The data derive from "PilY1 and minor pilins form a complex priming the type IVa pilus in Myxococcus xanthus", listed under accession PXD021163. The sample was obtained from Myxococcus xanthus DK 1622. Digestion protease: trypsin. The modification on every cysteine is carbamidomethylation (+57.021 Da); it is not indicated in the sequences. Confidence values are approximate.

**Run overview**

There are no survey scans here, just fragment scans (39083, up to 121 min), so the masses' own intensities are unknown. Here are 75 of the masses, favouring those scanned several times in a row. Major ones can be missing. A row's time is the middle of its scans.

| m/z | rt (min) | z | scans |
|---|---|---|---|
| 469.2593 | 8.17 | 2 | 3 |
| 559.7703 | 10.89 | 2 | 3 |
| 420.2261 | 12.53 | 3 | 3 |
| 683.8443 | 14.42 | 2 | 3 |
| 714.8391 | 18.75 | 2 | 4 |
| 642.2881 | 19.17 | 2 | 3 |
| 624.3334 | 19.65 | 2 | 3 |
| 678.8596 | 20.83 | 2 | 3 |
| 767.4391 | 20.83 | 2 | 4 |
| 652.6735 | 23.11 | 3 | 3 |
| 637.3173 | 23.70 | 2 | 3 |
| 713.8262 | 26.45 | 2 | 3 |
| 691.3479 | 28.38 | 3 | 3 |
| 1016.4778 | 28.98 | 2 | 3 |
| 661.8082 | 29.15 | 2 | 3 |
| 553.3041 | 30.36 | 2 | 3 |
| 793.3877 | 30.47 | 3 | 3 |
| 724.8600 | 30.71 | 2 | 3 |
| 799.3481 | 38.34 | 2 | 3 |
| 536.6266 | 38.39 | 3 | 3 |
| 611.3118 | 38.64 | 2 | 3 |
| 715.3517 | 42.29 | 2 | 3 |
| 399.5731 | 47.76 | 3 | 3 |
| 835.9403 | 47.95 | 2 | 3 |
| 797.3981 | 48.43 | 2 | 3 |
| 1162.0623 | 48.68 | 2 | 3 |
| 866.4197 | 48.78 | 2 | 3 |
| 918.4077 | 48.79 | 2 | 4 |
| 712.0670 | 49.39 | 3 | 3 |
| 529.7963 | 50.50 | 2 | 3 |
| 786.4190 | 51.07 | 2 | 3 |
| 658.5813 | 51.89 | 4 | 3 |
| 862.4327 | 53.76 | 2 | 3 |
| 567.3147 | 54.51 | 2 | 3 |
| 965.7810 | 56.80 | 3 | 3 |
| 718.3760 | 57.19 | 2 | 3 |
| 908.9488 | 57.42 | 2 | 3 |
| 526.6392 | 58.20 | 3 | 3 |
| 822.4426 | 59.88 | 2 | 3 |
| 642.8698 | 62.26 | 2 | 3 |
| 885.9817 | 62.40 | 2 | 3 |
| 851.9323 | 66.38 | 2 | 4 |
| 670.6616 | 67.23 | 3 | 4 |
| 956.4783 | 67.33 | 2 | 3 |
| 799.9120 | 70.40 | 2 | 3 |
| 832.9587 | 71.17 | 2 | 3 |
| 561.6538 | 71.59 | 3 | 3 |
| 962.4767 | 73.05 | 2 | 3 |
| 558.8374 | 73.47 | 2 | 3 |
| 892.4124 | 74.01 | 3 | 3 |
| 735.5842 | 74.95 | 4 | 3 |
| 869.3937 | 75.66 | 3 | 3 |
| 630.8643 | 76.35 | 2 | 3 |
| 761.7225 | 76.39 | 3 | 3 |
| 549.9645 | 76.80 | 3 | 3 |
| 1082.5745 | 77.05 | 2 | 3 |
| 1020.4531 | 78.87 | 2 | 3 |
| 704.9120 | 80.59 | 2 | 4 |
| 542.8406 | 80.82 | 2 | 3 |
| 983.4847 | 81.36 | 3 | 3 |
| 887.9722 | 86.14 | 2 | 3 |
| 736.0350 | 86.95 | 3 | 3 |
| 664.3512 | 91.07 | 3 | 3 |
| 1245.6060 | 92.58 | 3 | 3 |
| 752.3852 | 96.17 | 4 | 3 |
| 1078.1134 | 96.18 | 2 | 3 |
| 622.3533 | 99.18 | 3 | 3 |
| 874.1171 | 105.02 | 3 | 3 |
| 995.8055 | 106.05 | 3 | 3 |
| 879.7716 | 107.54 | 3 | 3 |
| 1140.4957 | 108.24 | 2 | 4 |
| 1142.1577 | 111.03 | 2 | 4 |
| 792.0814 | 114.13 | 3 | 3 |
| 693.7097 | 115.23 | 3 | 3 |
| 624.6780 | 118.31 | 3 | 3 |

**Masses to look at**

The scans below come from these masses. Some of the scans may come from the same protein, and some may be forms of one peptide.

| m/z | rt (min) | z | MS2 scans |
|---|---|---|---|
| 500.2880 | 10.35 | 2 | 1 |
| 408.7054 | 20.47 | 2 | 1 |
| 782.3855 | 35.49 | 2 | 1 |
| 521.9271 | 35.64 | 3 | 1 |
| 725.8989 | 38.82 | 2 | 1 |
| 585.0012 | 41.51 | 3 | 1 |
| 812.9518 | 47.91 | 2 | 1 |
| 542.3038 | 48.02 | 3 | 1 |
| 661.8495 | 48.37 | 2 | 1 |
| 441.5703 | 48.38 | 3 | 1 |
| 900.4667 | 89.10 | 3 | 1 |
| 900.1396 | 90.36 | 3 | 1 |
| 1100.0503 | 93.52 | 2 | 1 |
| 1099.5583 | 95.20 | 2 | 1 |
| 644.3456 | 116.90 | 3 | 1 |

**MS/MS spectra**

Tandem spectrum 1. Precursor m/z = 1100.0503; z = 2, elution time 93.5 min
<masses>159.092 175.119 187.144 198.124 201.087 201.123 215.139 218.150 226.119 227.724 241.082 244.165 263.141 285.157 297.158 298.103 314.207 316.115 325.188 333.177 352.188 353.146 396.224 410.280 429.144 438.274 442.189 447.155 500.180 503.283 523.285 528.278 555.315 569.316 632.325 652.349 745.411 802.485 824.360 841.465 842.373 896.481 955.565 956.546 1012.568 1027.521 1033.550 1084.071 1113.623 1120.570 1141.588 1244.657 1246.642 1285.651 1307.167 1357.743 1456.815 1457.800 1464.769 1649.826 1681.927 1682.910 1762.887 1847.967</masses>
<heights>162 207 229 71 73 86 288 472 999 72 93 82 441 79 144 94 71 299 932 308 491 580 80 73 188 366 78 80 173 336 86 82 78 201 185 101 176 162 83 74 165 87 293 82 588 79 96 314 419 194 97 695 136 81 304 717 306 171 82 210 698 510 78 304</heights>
Peak assignments: {"y2": 218.150, "y3": 333.177, "y5": 503.283, "y6": 632.325, "y7": 745.411, "y10": 1012.568, "y11": 1113.623, "y12": 1244.657, "y13": 1357.743, "y14": 1456.815, "y16": 1681.927, "y16^2": 841.465, "b3": 316.115, "b4": 447.155, "b8": 842.373, "y2-17": 201.123, "b2-18": 241.082, "b3-18": 298.103, "b4-18": 429.144, "b5-18": 500.180, "b8-18": 824.360, "PQ-28 internal": 198.124, "PQ internal": 226.119, "APQ internal": 297.158, "PQV internal": 325.188, "APQV internal": 396.224, "PQVI internal": 438.274, "PQVIM internal": 569.316}
Putative peptide: EEGMAPQVIMTGPILEGLN[Deamidated]AK
Est. probability: 99%
From: Tyrosine--tRNA ligase (tyrS, Q1D838)

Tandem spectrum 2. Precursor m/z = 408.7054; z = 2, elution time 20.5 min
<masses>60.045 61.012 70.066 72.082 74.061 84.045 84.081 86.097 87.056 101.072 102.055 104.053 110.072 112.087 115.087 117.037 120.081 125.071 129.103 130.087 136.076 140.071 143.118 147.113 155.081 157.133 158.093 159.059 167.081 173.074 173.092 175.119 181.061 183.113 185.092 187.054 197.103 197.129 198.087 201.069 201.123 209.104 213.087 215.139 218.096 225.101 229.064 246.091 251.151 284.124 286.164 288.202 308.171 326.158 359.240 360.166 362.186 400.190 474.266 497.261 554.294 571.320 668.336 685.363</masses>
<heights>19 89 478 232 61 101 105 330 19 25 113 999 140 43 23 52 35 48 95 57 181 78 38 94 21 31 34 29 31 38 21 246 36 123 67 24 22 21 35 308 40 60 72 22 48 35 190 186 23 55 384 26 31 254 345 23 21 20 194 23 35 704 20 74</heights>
Peak assignments: {"y1": 175.119, "y2": 288.202, "y3": 359.240, "y4": 474.266, "y5": 571.320, "y5^2": 286.164, "y6": 685.363, "b2": 246.091, "y1-17": 158.093, "y5-17": 554.294, "y6-17": 668.336, "b2-17": 229.064, "a2": 218.096, "p-17^2": 400.190, "PD-28 internal": 185.092, "PD internal": 213.087, "PDA internal": 284.124, "immonium P": 70.066, "immonium L/I": 86.097, "immonium N": 87.056, "immonium M": 104.053, "immonium R-17": 112.087}
Putative peptide: MNPDALR
Est. probability: 99%
From: Tyrosine--tRNA ligase (tyrS, Q1D838)

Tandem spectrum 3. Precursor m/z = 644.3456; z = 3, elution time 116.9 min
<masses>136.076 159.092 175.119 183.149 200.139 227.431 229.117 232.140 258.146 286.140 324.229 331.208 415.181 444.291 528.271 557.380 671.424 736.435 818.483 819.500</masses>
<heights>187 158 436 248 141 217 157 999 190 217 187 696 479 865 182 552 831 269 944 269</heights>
Peak assignments: {"y1": 175.119, "y2": 232.140, "y3": 331.208, "y4": 444.291, "y5": 557.380, "y6": 671.424, "y7": 818.483, "b3": 286.140, "b4": 415.181, "b5": 528.271, "a3": 258.146, "VE internal": 229.117}
Putative peptide: ADVELGATDQLFNLLVGR
Est. probability: 99%
From: Tyrosine--tRNA ligase (tyrS, Q1D838)

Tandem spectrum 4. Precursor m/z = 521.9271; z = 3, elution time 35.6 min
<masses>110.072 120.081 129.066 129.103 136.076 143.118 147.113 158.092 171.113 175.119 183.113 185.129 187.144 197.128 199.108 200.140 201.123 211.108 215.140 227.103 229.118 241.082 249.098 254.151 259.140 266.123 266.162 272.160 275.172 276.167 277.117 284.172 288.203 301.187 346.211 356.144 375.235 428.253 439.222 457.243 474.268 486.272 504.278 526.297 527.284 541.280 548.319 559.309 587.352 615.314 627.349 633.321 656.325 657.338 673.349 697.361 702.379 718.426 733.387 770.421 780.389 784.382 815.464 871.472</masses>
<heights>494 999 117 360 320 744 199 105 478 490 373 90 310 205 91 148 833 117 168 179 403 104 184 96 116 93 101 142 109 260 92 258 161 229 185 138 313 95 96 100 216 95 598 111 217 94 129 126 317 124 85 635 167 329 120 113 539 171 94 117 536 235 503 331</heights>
Peak assignments: {"y1": 175.119, "y2": 276.167, "y3": 375.235, "y4": 504.278, "y5": 633.321, "y6": 780.389, "b2": 200.140, "b3": 301.187, "b5": 527.284, "b6": 656.325, "b7": 784.382, "y1-17": 158.092, "y2-17": 259.140, "y4-18": 486.272, "y5-18": 615.314, "b2-17": 183.113, "PEE internal": 356.144, "immonium F": 120.081}
Putative peptide: KATPEEQFEEVTR
Est. probability: 99%
From: Tyrosine--tRNA ligase (tyrS, Q1D838)
Probable co-eluting peptide: EVLDIQAGAK (2+), giving y1 147.113, b2 229.118, y3 275.172, y4 346.211, y5 474.268, y6 587.352, y7 702.379, y8 815.464

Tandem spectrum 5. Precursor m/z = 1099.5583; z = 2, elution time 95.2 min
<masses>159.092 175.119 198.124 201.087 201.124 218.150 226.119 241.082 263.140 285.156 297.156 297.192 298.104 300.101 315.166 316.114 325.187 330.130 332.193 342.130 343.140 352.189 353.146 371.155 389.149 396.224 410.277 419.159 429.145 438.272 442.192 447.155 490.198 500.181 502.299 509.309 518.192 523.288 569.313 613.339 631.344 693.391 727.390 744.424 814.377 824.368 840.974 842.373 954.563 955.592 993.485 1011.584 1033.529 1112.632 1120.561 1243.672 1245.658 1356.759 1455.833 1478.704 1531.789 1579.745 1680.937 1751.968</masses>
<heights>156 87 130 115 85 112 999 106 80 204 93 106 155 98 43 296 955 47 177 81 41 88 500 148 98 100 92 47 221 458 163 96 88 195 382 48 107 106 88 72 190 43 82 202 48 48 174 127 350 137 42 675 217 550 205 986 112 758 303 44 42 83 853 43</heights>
Compared with scan 1, the neutral mass is about 0.98 Da lighter. Shared peaks include that scan's b3, b4, b8 and y2. Shifted by that mass: that scan's y3 to 332.193, y5 to 502.299, y6 to 631.344, y7 to 744.424, y10 to 1011.584.
Peak assignments: {"y2": 218.150, "y3": 332.193, "y5": 502.299, "y6": 631.344, "y7": 744.424, "y9": 954.563, "y10": 1011.584, "y11": 1112.632, "y12": 1243.672, "y13": 1356.759, "y14": 1455.833, "y16": 1680.937, "y16^2": 840.974, "y17": 1751.968, "b3": 316.114, "b4": 447.155, "b5": 518.192, "b8": 842.373, "y2-17": 201.124, "y3-17": 315.166, "b2-18": 241.082, "b3-18": 298.104, "b4-18": 429.145, "b5-18": 500.181, "b8-18": 824.368, "a4": 419.159, "a5": 490.198, "a8": 814.377, "PQ-28 internal": 198.124, "PQ internal": 226.119, "GLN internal": 285.156, "APQ internal": 297.156, "PQV internal": 325.187, "EGMA internal": 389.149, "APQV internal": 396.224, "PQVI internal": 438.272, "PQVIM internal": 569.313}
Putative peptide: EEGMAPQVIMTGPILEGLNAK
Est. probability: 90%
From: Tyrosine--tRNA ligase (tyrS, Q1D838)

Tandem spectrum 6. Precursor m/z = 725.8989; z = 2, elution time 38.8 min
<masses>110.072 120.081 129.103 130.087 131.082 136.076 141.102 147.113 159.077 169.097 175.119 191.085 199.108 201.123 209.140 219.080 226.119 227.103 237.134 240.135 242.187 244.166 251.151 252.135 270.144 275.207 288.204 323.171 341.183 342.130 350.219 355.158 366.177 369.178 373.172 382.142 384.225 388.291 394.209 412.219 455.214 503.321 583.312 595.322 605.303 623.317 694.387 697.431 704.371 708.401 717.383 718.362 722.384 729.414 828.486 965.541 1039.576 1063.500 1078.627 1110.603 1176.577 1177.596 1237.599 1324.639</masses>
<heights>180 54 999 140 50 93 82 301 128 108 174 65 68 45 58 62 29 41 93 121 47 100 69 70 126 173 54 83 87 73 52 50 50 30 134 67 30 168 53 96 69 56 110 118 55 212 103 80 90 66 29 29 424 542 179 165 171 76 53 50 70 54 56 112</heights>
Peak assignments: {"y1": 147.113, "y2": 275.207, "y3": 388.291, "y4": 503.321, "y6": 729.414, "y7": 828.486, "y8": 965.541, "y9": 1078.627, "b2": 159.077, "b4": 373.172, "b6": 623.317, "b7": 722.384, "b10": 1063.500, "b11": 1176.577, "y1-18": 129.103, "y1-17": 130.087, "b3-18": 240.135, "b4-18": 355.158, "b6-18": 605.303, "b7-18": 704.371, "a2": 131.082, "a6": 595.322, "a7": 694.387, "p-17^2": 717.383, "PE-28 internal": 199.108, "TV internal": 201.123, "HV-28 internal": 209.140, "PE internal": 227.103, "HV internal": 237.134, "LK internal": 242.187, "LH internal": 251.151, "PED internal": 342.130, "LHV internal": 350.219, "DLH internal": 366.177, "PEDL internal": 455.214, "PEDLK internal": 583.312, "immonium H": 110.072}
Putative peptide: GTVDLHVPEDLKK
Est. probability: 99%
From: Tyrosine--tRNA ligase (tyrS, Q1D838)

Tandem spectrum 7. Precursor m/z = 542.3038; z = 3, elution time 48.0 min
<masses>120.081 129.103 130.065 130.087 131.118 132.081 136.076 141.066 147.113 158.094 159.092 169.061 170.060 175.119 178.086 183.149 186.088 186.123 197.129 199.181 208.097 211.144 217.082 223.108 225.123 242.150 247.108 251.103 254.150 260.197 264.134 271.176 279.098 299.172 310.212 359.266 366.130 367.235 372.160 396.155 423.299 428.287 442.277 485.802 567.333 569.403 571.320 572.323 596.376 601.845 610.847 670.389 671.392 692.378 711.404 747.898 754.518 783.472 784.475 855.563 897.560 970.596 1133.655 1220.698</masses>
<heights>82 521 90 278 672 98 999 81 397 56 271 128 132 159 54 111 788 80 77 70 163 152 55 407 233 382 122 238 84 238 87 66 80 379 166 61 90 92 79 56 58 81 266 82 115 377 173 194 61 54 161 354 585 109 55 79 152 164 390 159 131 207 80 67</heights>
Peak assignments: {"y1": 147.113, "y2": 260.197, "y3": 359.266, "y5": 569.403, "y7": 754.518, "y8": 855.563, "y8^2": 428.287, "y9": 970.596, "y9^2": 485.802, "y10": 1133.655, "y10^2": 567.333, "y11": 1220.698, "y11^2": 610.847, "y12^2": 692.378, "b2": 242.150, "y1-18": 129.103, "y1-17": 130.087, "y11-18^2": 601.845, "y13-17^2": 747.898, "b2-17": 225.123, "PLV internal": 310.212, "SYD internal": 366.130, "PLVI internal": 423.299, "immonium Y": 136.076}
Putative peptide: LQYSYDTGKPLVIK
Est. probability: 99%
From: Tyrosine--tRNA ligase (tyrS, Q1D838)

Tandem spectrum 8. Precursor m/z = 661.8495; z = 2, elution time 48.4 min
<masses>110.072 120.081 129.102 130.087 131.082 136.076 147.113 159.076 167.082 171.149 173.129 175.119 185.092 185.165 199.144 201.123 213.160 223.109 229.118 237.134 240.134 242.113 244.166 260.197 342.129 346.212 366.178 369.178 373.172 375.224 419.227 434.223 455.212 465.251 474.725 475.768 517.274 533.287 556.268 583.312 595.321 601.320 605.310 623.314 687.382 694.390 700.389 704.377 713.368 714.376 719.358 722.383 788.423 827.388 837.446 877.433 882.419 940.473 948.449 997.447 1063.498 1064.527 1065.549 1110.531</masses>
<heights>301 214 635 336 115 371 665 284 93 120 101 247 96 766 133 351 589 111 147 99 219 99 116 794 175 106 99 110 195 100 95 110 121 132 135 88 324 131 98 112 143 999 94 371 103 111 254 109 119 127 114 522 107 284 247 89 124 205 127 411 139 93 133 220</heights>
Relative to scan 6, this peptide measures about 128.10 Da lighter. Shared peaks include scan 6's b2, b4, b6, b7, b10 and y1. Moved by the same mass: that scan's y3 to 260.197 (y2 here), y4 to 375.224 (y3 here), y6 to 601.320 (y5 here), y7 to 700.389 (y6 here), y8 to 837.446 (y7 here).
Peak assignments: {"y1": 147.113, "y2": 260.197, "y3": 375.224, "y5": 601.320, "y6": 700.389, "y7": 837.446, "y7^2": 419.227, "y8^2": 475.768, "y9": 1065.549, "y9^2": 533.287, "b2": 159.076, "b4": 373.172, "b6": 623.314, "b7": 722.383, "b10": 1063.498, "y1-18": 129.102, "y1-17": 130.087, "y5-18": 583.312, "b3-18": 240.134, "b6-18": 605.310, "b7-18": 704.377, "a2": 131.082, "a6": 595.321, "a7": 694.390, "TV-28 internal": 173.129, "TV internal": 201.123, "DL internal": 229.118, "HV internal": 237.134, "PED internal": 342.129, "DLH internal": 366.178, "PEDL internal": 455.212, "immonium H": 110.072}
Putative peptide: GTVDLHVPEDLK
Est. probability: 99%
From: Tyrosine--tRNA ligase (tyrS, Q1D838)

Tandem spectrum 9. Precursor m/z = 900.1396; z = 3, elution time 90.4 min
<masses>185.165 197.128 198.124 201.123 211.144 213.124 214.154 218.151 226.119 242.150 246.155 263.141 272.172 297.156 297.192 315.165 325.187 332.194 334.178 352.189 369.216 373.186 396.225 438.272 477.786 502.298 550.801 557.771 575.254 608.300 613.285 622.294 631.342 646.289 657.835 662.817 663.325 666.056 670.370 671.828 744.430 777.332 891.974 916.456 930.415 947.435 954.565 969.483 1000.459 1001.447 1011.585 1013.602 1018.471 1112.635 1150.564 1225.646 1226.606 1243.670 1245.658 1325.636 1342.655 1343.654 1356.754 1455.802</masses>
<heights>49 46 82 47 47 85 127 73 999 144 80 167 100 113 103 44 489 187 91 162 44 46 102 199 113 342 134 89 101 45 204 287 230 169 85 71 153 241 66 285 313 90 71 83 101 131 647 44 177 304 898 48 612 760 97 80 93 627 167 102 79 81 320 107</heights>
Against scan 5, this peptide measures about 500.29 Da heavier. Recurring here: that scan's y5, y6, y7, y9, y10, y11, y12 and y13. Moved by the same mass: scan 5's b4 to 947.435 (b8 here), b5 to 1018.471 (b9 here), b8 to 1342.655 (b12 here).
Peak assignments: {"y2": 218.151, "y3": 332.194, "y5": 502.298, "y6": 631.342, "y7": 744.430, "y9": 954.565, "y9^2": 477.786, "y10": 1011.585, "y11": 1112.635, "y12": 1243.670, "y13": 1356.754, "b2": 242.150, "b3": 373.186, "b8": 947.435, "b9": 1018.471, "b11^2": 622.294, "b12": 1342.655, "b12^2": 671.828, "y2-17": 201.123, "y3-17": 315.165, "y13-17^2": 670.370, "b8-17": 930.415, "b9-18": 1000.459, "b9-17": 1001.447, "b11-18^2": 613.285, "b12-17": 1325.636, "b12-18^2": 662.817, "b12-17^2": 663.325, "b18-17^2": 969.483, "a2": 214.154, "PQ-28 internal": 198.124, "PI internal": 211.144, "PQ internal": 226.119, "APQ internal": 297.156, "PQV internal": 325.187, "TGPI internal": 369.216, "APQV internal": 396.225, "PQVI internal": 438.272, "b12 13C": 1343.654}
Putative peptide: QLMKEEGMAPQVIMTGPILEGLNAK
Est. probability: 99%
From: Tyrosine--tRNA ligase (tyrS, Q1D838)

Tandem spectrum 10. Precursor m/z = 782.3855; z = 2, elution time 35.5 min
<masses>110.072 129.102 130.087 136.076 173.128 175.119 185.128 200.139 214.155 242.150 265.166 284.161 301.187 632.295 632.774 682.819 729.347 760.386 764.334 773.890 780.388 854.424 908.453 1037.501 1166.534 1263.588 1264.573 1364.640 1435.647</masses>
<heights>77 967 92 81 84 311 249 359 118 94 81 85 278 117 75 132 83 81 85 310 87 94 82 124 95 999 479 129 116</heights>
Same neutral mass as scan 4, at another charge and at about the same time. The peaks in common include that scan's b2, b3, y1 and y6.
Peak assignments: {"y1": 175.119, "y6": 780.388, "y7": 908.453, "y8": 1037.501, "y9": 1166.534, "y10": 1263.588, "y10^2": 632.295, "y11": 1364.640, "y11^2": 682.819, "b2": 200.139, "b3": 301.187, "b3-17": 284.161}
Putative peptide: KATPEEQFEEVTR
Est. probability: 99%
From: Tyrosine--tRNA ligase (tyrS, Q1D838)

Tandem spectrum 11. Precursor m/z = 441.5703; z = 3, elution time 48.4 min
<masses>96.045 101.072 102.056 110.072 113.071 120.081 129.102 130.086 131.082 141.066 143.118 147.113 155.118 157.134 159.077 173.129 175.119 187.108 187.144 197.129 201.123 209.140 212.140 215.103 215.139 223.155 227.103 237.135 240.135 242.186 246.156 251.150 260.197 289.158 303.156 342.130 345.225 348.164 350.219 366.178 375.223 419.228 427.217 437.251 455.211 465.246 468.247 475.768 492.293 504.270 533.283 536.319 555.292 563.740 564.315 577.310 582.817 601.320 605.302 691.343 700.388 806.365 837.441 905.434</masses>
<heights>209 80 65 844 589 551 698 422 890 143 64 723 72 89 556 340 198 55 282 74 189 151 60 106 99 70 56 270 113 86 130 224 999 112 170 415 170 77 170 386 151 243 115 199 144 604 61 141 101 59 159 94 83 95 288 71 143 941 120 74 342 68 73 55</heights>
Same neutral mass as scan 8, in a different charge state and at about the same time. The peaks in common include that scan's y2, y3, y5, y6, y7, y7^2, y8^2 and y9^2.
Peak assignments: {"y1": 147.113, "y2": 260.197, "y3": 375.223, "y4": 504.270, "y5": 601.320, "y6": 700.388, "y7": 837.441, "y7^2": 419.228, "y8^2": 475.768, "y9^2": 533.283, "y10^2": 582.817, "b2": 159.077, "y1-18": 129.102, "y1-17": 130.086, "y2-18": 242.186, "b2-18": 141.066, "b3-18": 240.135, "b5-18": 468.247, "b6-18": 605.302, "b6-18^2": 303.156, "a2": 131.082, "TV-28 internal": 173.129, "VD-28 internal": 187.108, "VP internal": 197.129, "TV internal": 201.123, "HV-28 internal": 209.140, "VD internal": 215.103, "LH-28 internal": 223.155, "PE internal": 227.103, "HV internal": 237.135, "LH internal": 251.150, "PED internal": 342.130, "LHV internal": 350.219, "DLH internal": 366.178, "PEDL internal": 455.211, "VDLH internal": 465.246, "immonium E": 102.056, "immonium H": 110.072}
Putative peptide: GTVDLHVPEDLK
Est. probability: 99%
From: Tyrosine--tRNA ligase (tyrS, Q1D838)

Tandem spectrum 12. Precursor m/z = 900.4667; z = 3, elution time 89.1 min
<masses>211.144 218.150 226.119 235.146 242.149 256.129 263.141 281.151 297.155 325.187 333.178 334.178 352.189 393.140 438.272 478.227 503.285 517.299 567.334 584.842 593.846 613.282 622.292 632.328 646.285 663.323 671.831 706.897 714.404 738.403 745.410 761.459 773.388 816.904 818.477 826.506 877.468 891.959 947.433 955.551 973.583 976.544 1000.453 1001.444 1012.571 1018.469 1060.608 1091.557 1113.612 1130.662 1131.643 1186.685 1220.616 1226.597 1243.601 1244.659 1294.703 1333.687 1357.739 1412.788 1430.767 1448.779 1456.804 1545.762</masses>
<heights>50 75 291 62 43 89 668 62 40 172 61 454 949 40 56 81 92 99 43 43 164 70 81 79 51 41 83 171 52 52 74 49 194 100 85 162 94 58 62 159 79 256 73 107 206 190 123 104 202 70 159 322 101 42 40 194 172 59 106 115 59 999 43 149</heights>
Compared with scan 9, this peptide measures about 0.98 Da heavier. Shared peaks include that scan's b2, b8, b9, b11^2, b12^2 and y2. Moved by the same mass: that scan's y3 to 333.178, y5 to 503.285, y6 to 632.328, y7 to 745.410, y9 to 955.551.
Peak assignments: {"y2": 218.150, "y3": 333.178, "y5": 503.285, "y6": 632.328, "y7": 745.410, "y9": 955.551, "y10": 1012.571, "y11": 1113.612, "y12": 1244.659, "y13": 1357.739, "y14": 1456.804, "b2": 242.149, "b8": 947.433, "b9": 1018.469, "b11": 1243.601, "b11^2": 622.292, "b12^2": 671.831, "y21-17^2": 1091.557, "y23-18^2": 1220.616, "b9-18": 1000.453, "b9-17": 1001.444, "b11-18^2": 613.282, "b12-17^2": 663.323, "TGP internal": 256.129, "APQ internal": 297.155, "PQV internal": 325.187, "PQVI internal": 438.272}
Putative peptide: QLMKEEGMAPQVIMTGPILEGLN[Deamidated]AK
Est. probability: 98%
From: Tyrosine--tRNA ligase (tyrS, Q1D838)

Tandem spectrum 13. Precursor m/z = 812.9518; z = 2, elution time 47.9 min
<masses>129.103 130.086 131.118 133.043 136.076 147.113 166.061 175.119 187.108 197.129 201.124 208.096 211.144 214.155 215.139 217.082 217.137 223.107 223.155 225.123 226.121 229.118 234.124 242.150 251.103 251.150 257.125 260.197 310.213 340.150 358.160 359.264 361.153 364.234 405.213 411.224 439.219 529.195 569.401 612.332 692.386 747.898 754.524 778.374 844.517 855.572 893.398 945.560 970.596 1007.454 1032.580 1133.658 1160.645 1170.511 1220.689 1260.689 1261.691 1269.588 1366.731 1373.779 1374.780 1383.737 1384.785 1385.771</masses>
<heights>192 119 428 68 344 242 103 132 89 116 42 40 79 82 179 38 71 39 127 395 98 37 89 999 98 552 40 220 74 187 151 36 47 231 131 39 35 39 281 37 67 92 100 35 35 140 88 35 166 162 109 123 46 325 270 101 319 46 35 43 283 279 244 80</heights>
Same neutral mass as scan 7, at another charge and at about the same time. The peaks in common include scan 7's y3, y5, y7, y8, y9, y10, y11 and y12^2.
Peak assignments: {"y1": 147.113, "y2": 260.197, "y3": 359.264, "y5": 569.401, "y7": 754.524, "y8": 855.572, "y9": 970.596, "y10": 1133.658, "y11": 1220.689, "y12^2": 692.386, "b2": 242.150, "b3": 405.213, "y1-18": 129.103, "y1-17": 130.086, "y12-17": 1366.731, "y13-17^2": 747.898, "b2-17": 225.123, "a2": 214.155, "PL internal": 211.144, "DT internal": 217.082, "YS-28 internal": 223.107, "YS internal": 251.103, "PLV internal": 310.213, "YSYD internal": 529.195, "immonium Y": 136.076}
Putative peptide: LQYSYDTGKPLVIK
Est. probability: 99%
From: Tyrosine--tRNA ligase (tyrS, Q1D838)
Probable co-eluting peptide: ELDVYNDCAAESLK (2+), giving b3 358.160, y7 778.374, y8 893.398, y10 1170.511

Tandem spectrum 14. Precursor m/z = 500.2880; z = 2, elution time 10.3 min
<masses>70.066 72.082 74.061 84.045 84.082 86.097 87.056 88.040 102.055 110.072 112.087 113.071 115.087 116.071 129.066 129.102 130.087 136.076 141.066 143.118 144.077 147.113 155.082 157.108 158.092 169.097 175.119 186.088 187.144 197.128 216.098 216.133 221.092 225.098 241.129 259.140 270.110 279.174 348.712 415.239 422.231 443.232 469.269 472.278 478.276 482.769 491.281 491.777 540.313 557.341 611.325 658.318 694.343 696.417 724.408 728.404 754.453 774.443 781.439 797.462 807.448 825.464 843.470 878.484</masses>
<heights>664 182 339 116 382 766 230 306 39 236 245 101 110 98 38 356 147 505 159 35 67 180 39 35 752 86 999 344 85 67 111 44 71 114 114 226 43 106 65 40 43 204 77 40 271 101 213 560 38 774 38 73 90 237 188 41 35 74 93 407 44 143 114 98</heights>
Peak assignments: {"y1": 175.119, "y5": 557.341, "y5^2": 279.174, "b2": 186.088, "b4": 443.232, "b6": 611.325, "b7": 724.408, "b8": 825.464, "y1-18": 157.108, "y5-17": 540.313, "y6-17": 696.417, "y6-17^2": 348.712, "y7-17": 797.462, "b3-17": 270.110, "b8-18": 807.448, "a1": 87.056, "a2": 158.092, "a3": 259.140, "a4": 415.239, "p-18^2": 491.281, "p-17^2": 491.777, "PA internal": 169.097, "immonium P": 70.066, "immonium T": 74.061, "immonium L/I": 86.097, "immonium R-17": 112.087}
Putative peptide: NATRPALTR
Est. probability: 99%
From: Tyrosine--tRNA ligase (tyrS, Q1D838)

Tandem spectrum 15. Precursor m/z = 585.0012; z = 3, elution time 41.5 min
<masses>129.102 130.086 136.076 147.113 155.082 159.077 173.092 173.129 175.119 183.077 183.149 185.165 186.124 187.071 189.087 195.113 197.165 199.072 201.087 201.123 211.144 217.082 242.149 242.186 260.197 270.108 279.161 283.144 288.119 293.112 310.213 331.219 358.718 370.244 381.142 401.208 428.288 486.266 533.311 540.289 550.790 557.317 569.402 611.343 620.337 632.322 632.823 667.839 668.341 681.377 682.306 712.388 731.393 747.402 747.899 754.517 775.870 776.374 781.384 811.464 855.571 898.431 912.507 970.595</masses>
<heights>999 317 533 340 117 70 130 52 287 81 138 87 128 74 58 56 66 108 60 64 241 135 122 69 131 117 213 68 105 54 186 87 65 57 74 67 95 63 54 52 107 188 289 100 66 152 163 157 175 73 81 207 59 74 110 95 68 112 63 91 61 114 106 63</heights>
Relative to scan 7, this peptide measures about 128.09 Da heavier. The peaks in common include that scan's y1, y2, y5, y7, y8, y8^2 and y9. Shifted by that mass: scan 7's b2 to 370.244 (b3 here).
Peak assignments: {"y1": 147.113, "y2": 260.197, "y5": 569.402, "y7": 754.517, "y8": 855.571, "y8^2": 428.288, "y9": 970.595, "b2": 242.186, "b3": 370.244, "b4": 533.311, "b5": 620.337, "b7": 898.431, "b13^2": 747.402, "y1-18": 129.102, "y1-17": 130.086, "y13-17^2": 747.899, "b11-18^2": 632.322, "b11-17^2": 632.823, "PLV internal": 310.213, "immonium Y": 136.076}
Putative peptide: KLQYSYDTGKPLVIK
Est. probability: 99%
From: Tyrosine--tRNA ligase (tyrS, Q1D838)

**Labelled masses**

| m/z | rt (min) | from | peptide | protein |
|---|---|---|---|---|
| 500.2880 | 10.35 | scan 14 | NATRPALTR | tyrS |
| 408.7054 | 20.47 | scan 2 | MNPDALR | tyrS |
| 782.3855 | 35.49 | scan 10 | KATPEEQFEEVTR | tyrS |
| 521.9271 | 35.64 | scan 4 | KATPEEQFEEVTR | tyrS |
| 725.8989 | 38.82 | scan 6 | GTVDLHVPEDLKK | tyrS |
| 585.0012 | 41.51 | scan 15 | KLQYSYDTGKPLVIK | tyrS |
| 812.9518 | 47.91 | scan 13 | LQYSYDTGKPLVIK | tyrS |
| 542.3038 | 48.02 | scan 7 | LQYSYDTGKPLVIK | tyrS |
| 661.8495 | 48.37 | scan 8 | GTVDLHVPEDLK | tyrS |
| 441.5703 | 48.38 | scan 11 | GTVDLHVPEDLK | tyrS |
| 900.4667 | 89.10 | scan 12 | QLMKEEGMAPQVIMTGPILEGLN[Deamidated]AK | tyrS |
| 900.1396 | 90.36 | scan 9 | QLMKEEGMAPQVIMTGPILEGLNAK | tyrS |
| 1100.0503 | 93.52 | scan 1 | EEGMAPQVIMTGPILEGLN[Deamidated]AK | tyrS |
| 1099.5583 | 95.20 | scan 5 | EEGMAPQVIMTGPILEGLNAK | tyrS |
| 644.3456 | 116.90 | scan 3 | ADVELGATDQLFNLLVGR | tyrS |

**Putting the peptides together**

- Scans 1, 2, 3, 4, 5, 6, 7, 8, 9, 10, 11, 12, 13, 14 and 15: 10 peptides of Tyrosine--tRNA ligase (tyrS, Q1D838). These scans cover residues 1-48, 97-105 and 193-235 of its 420 residues.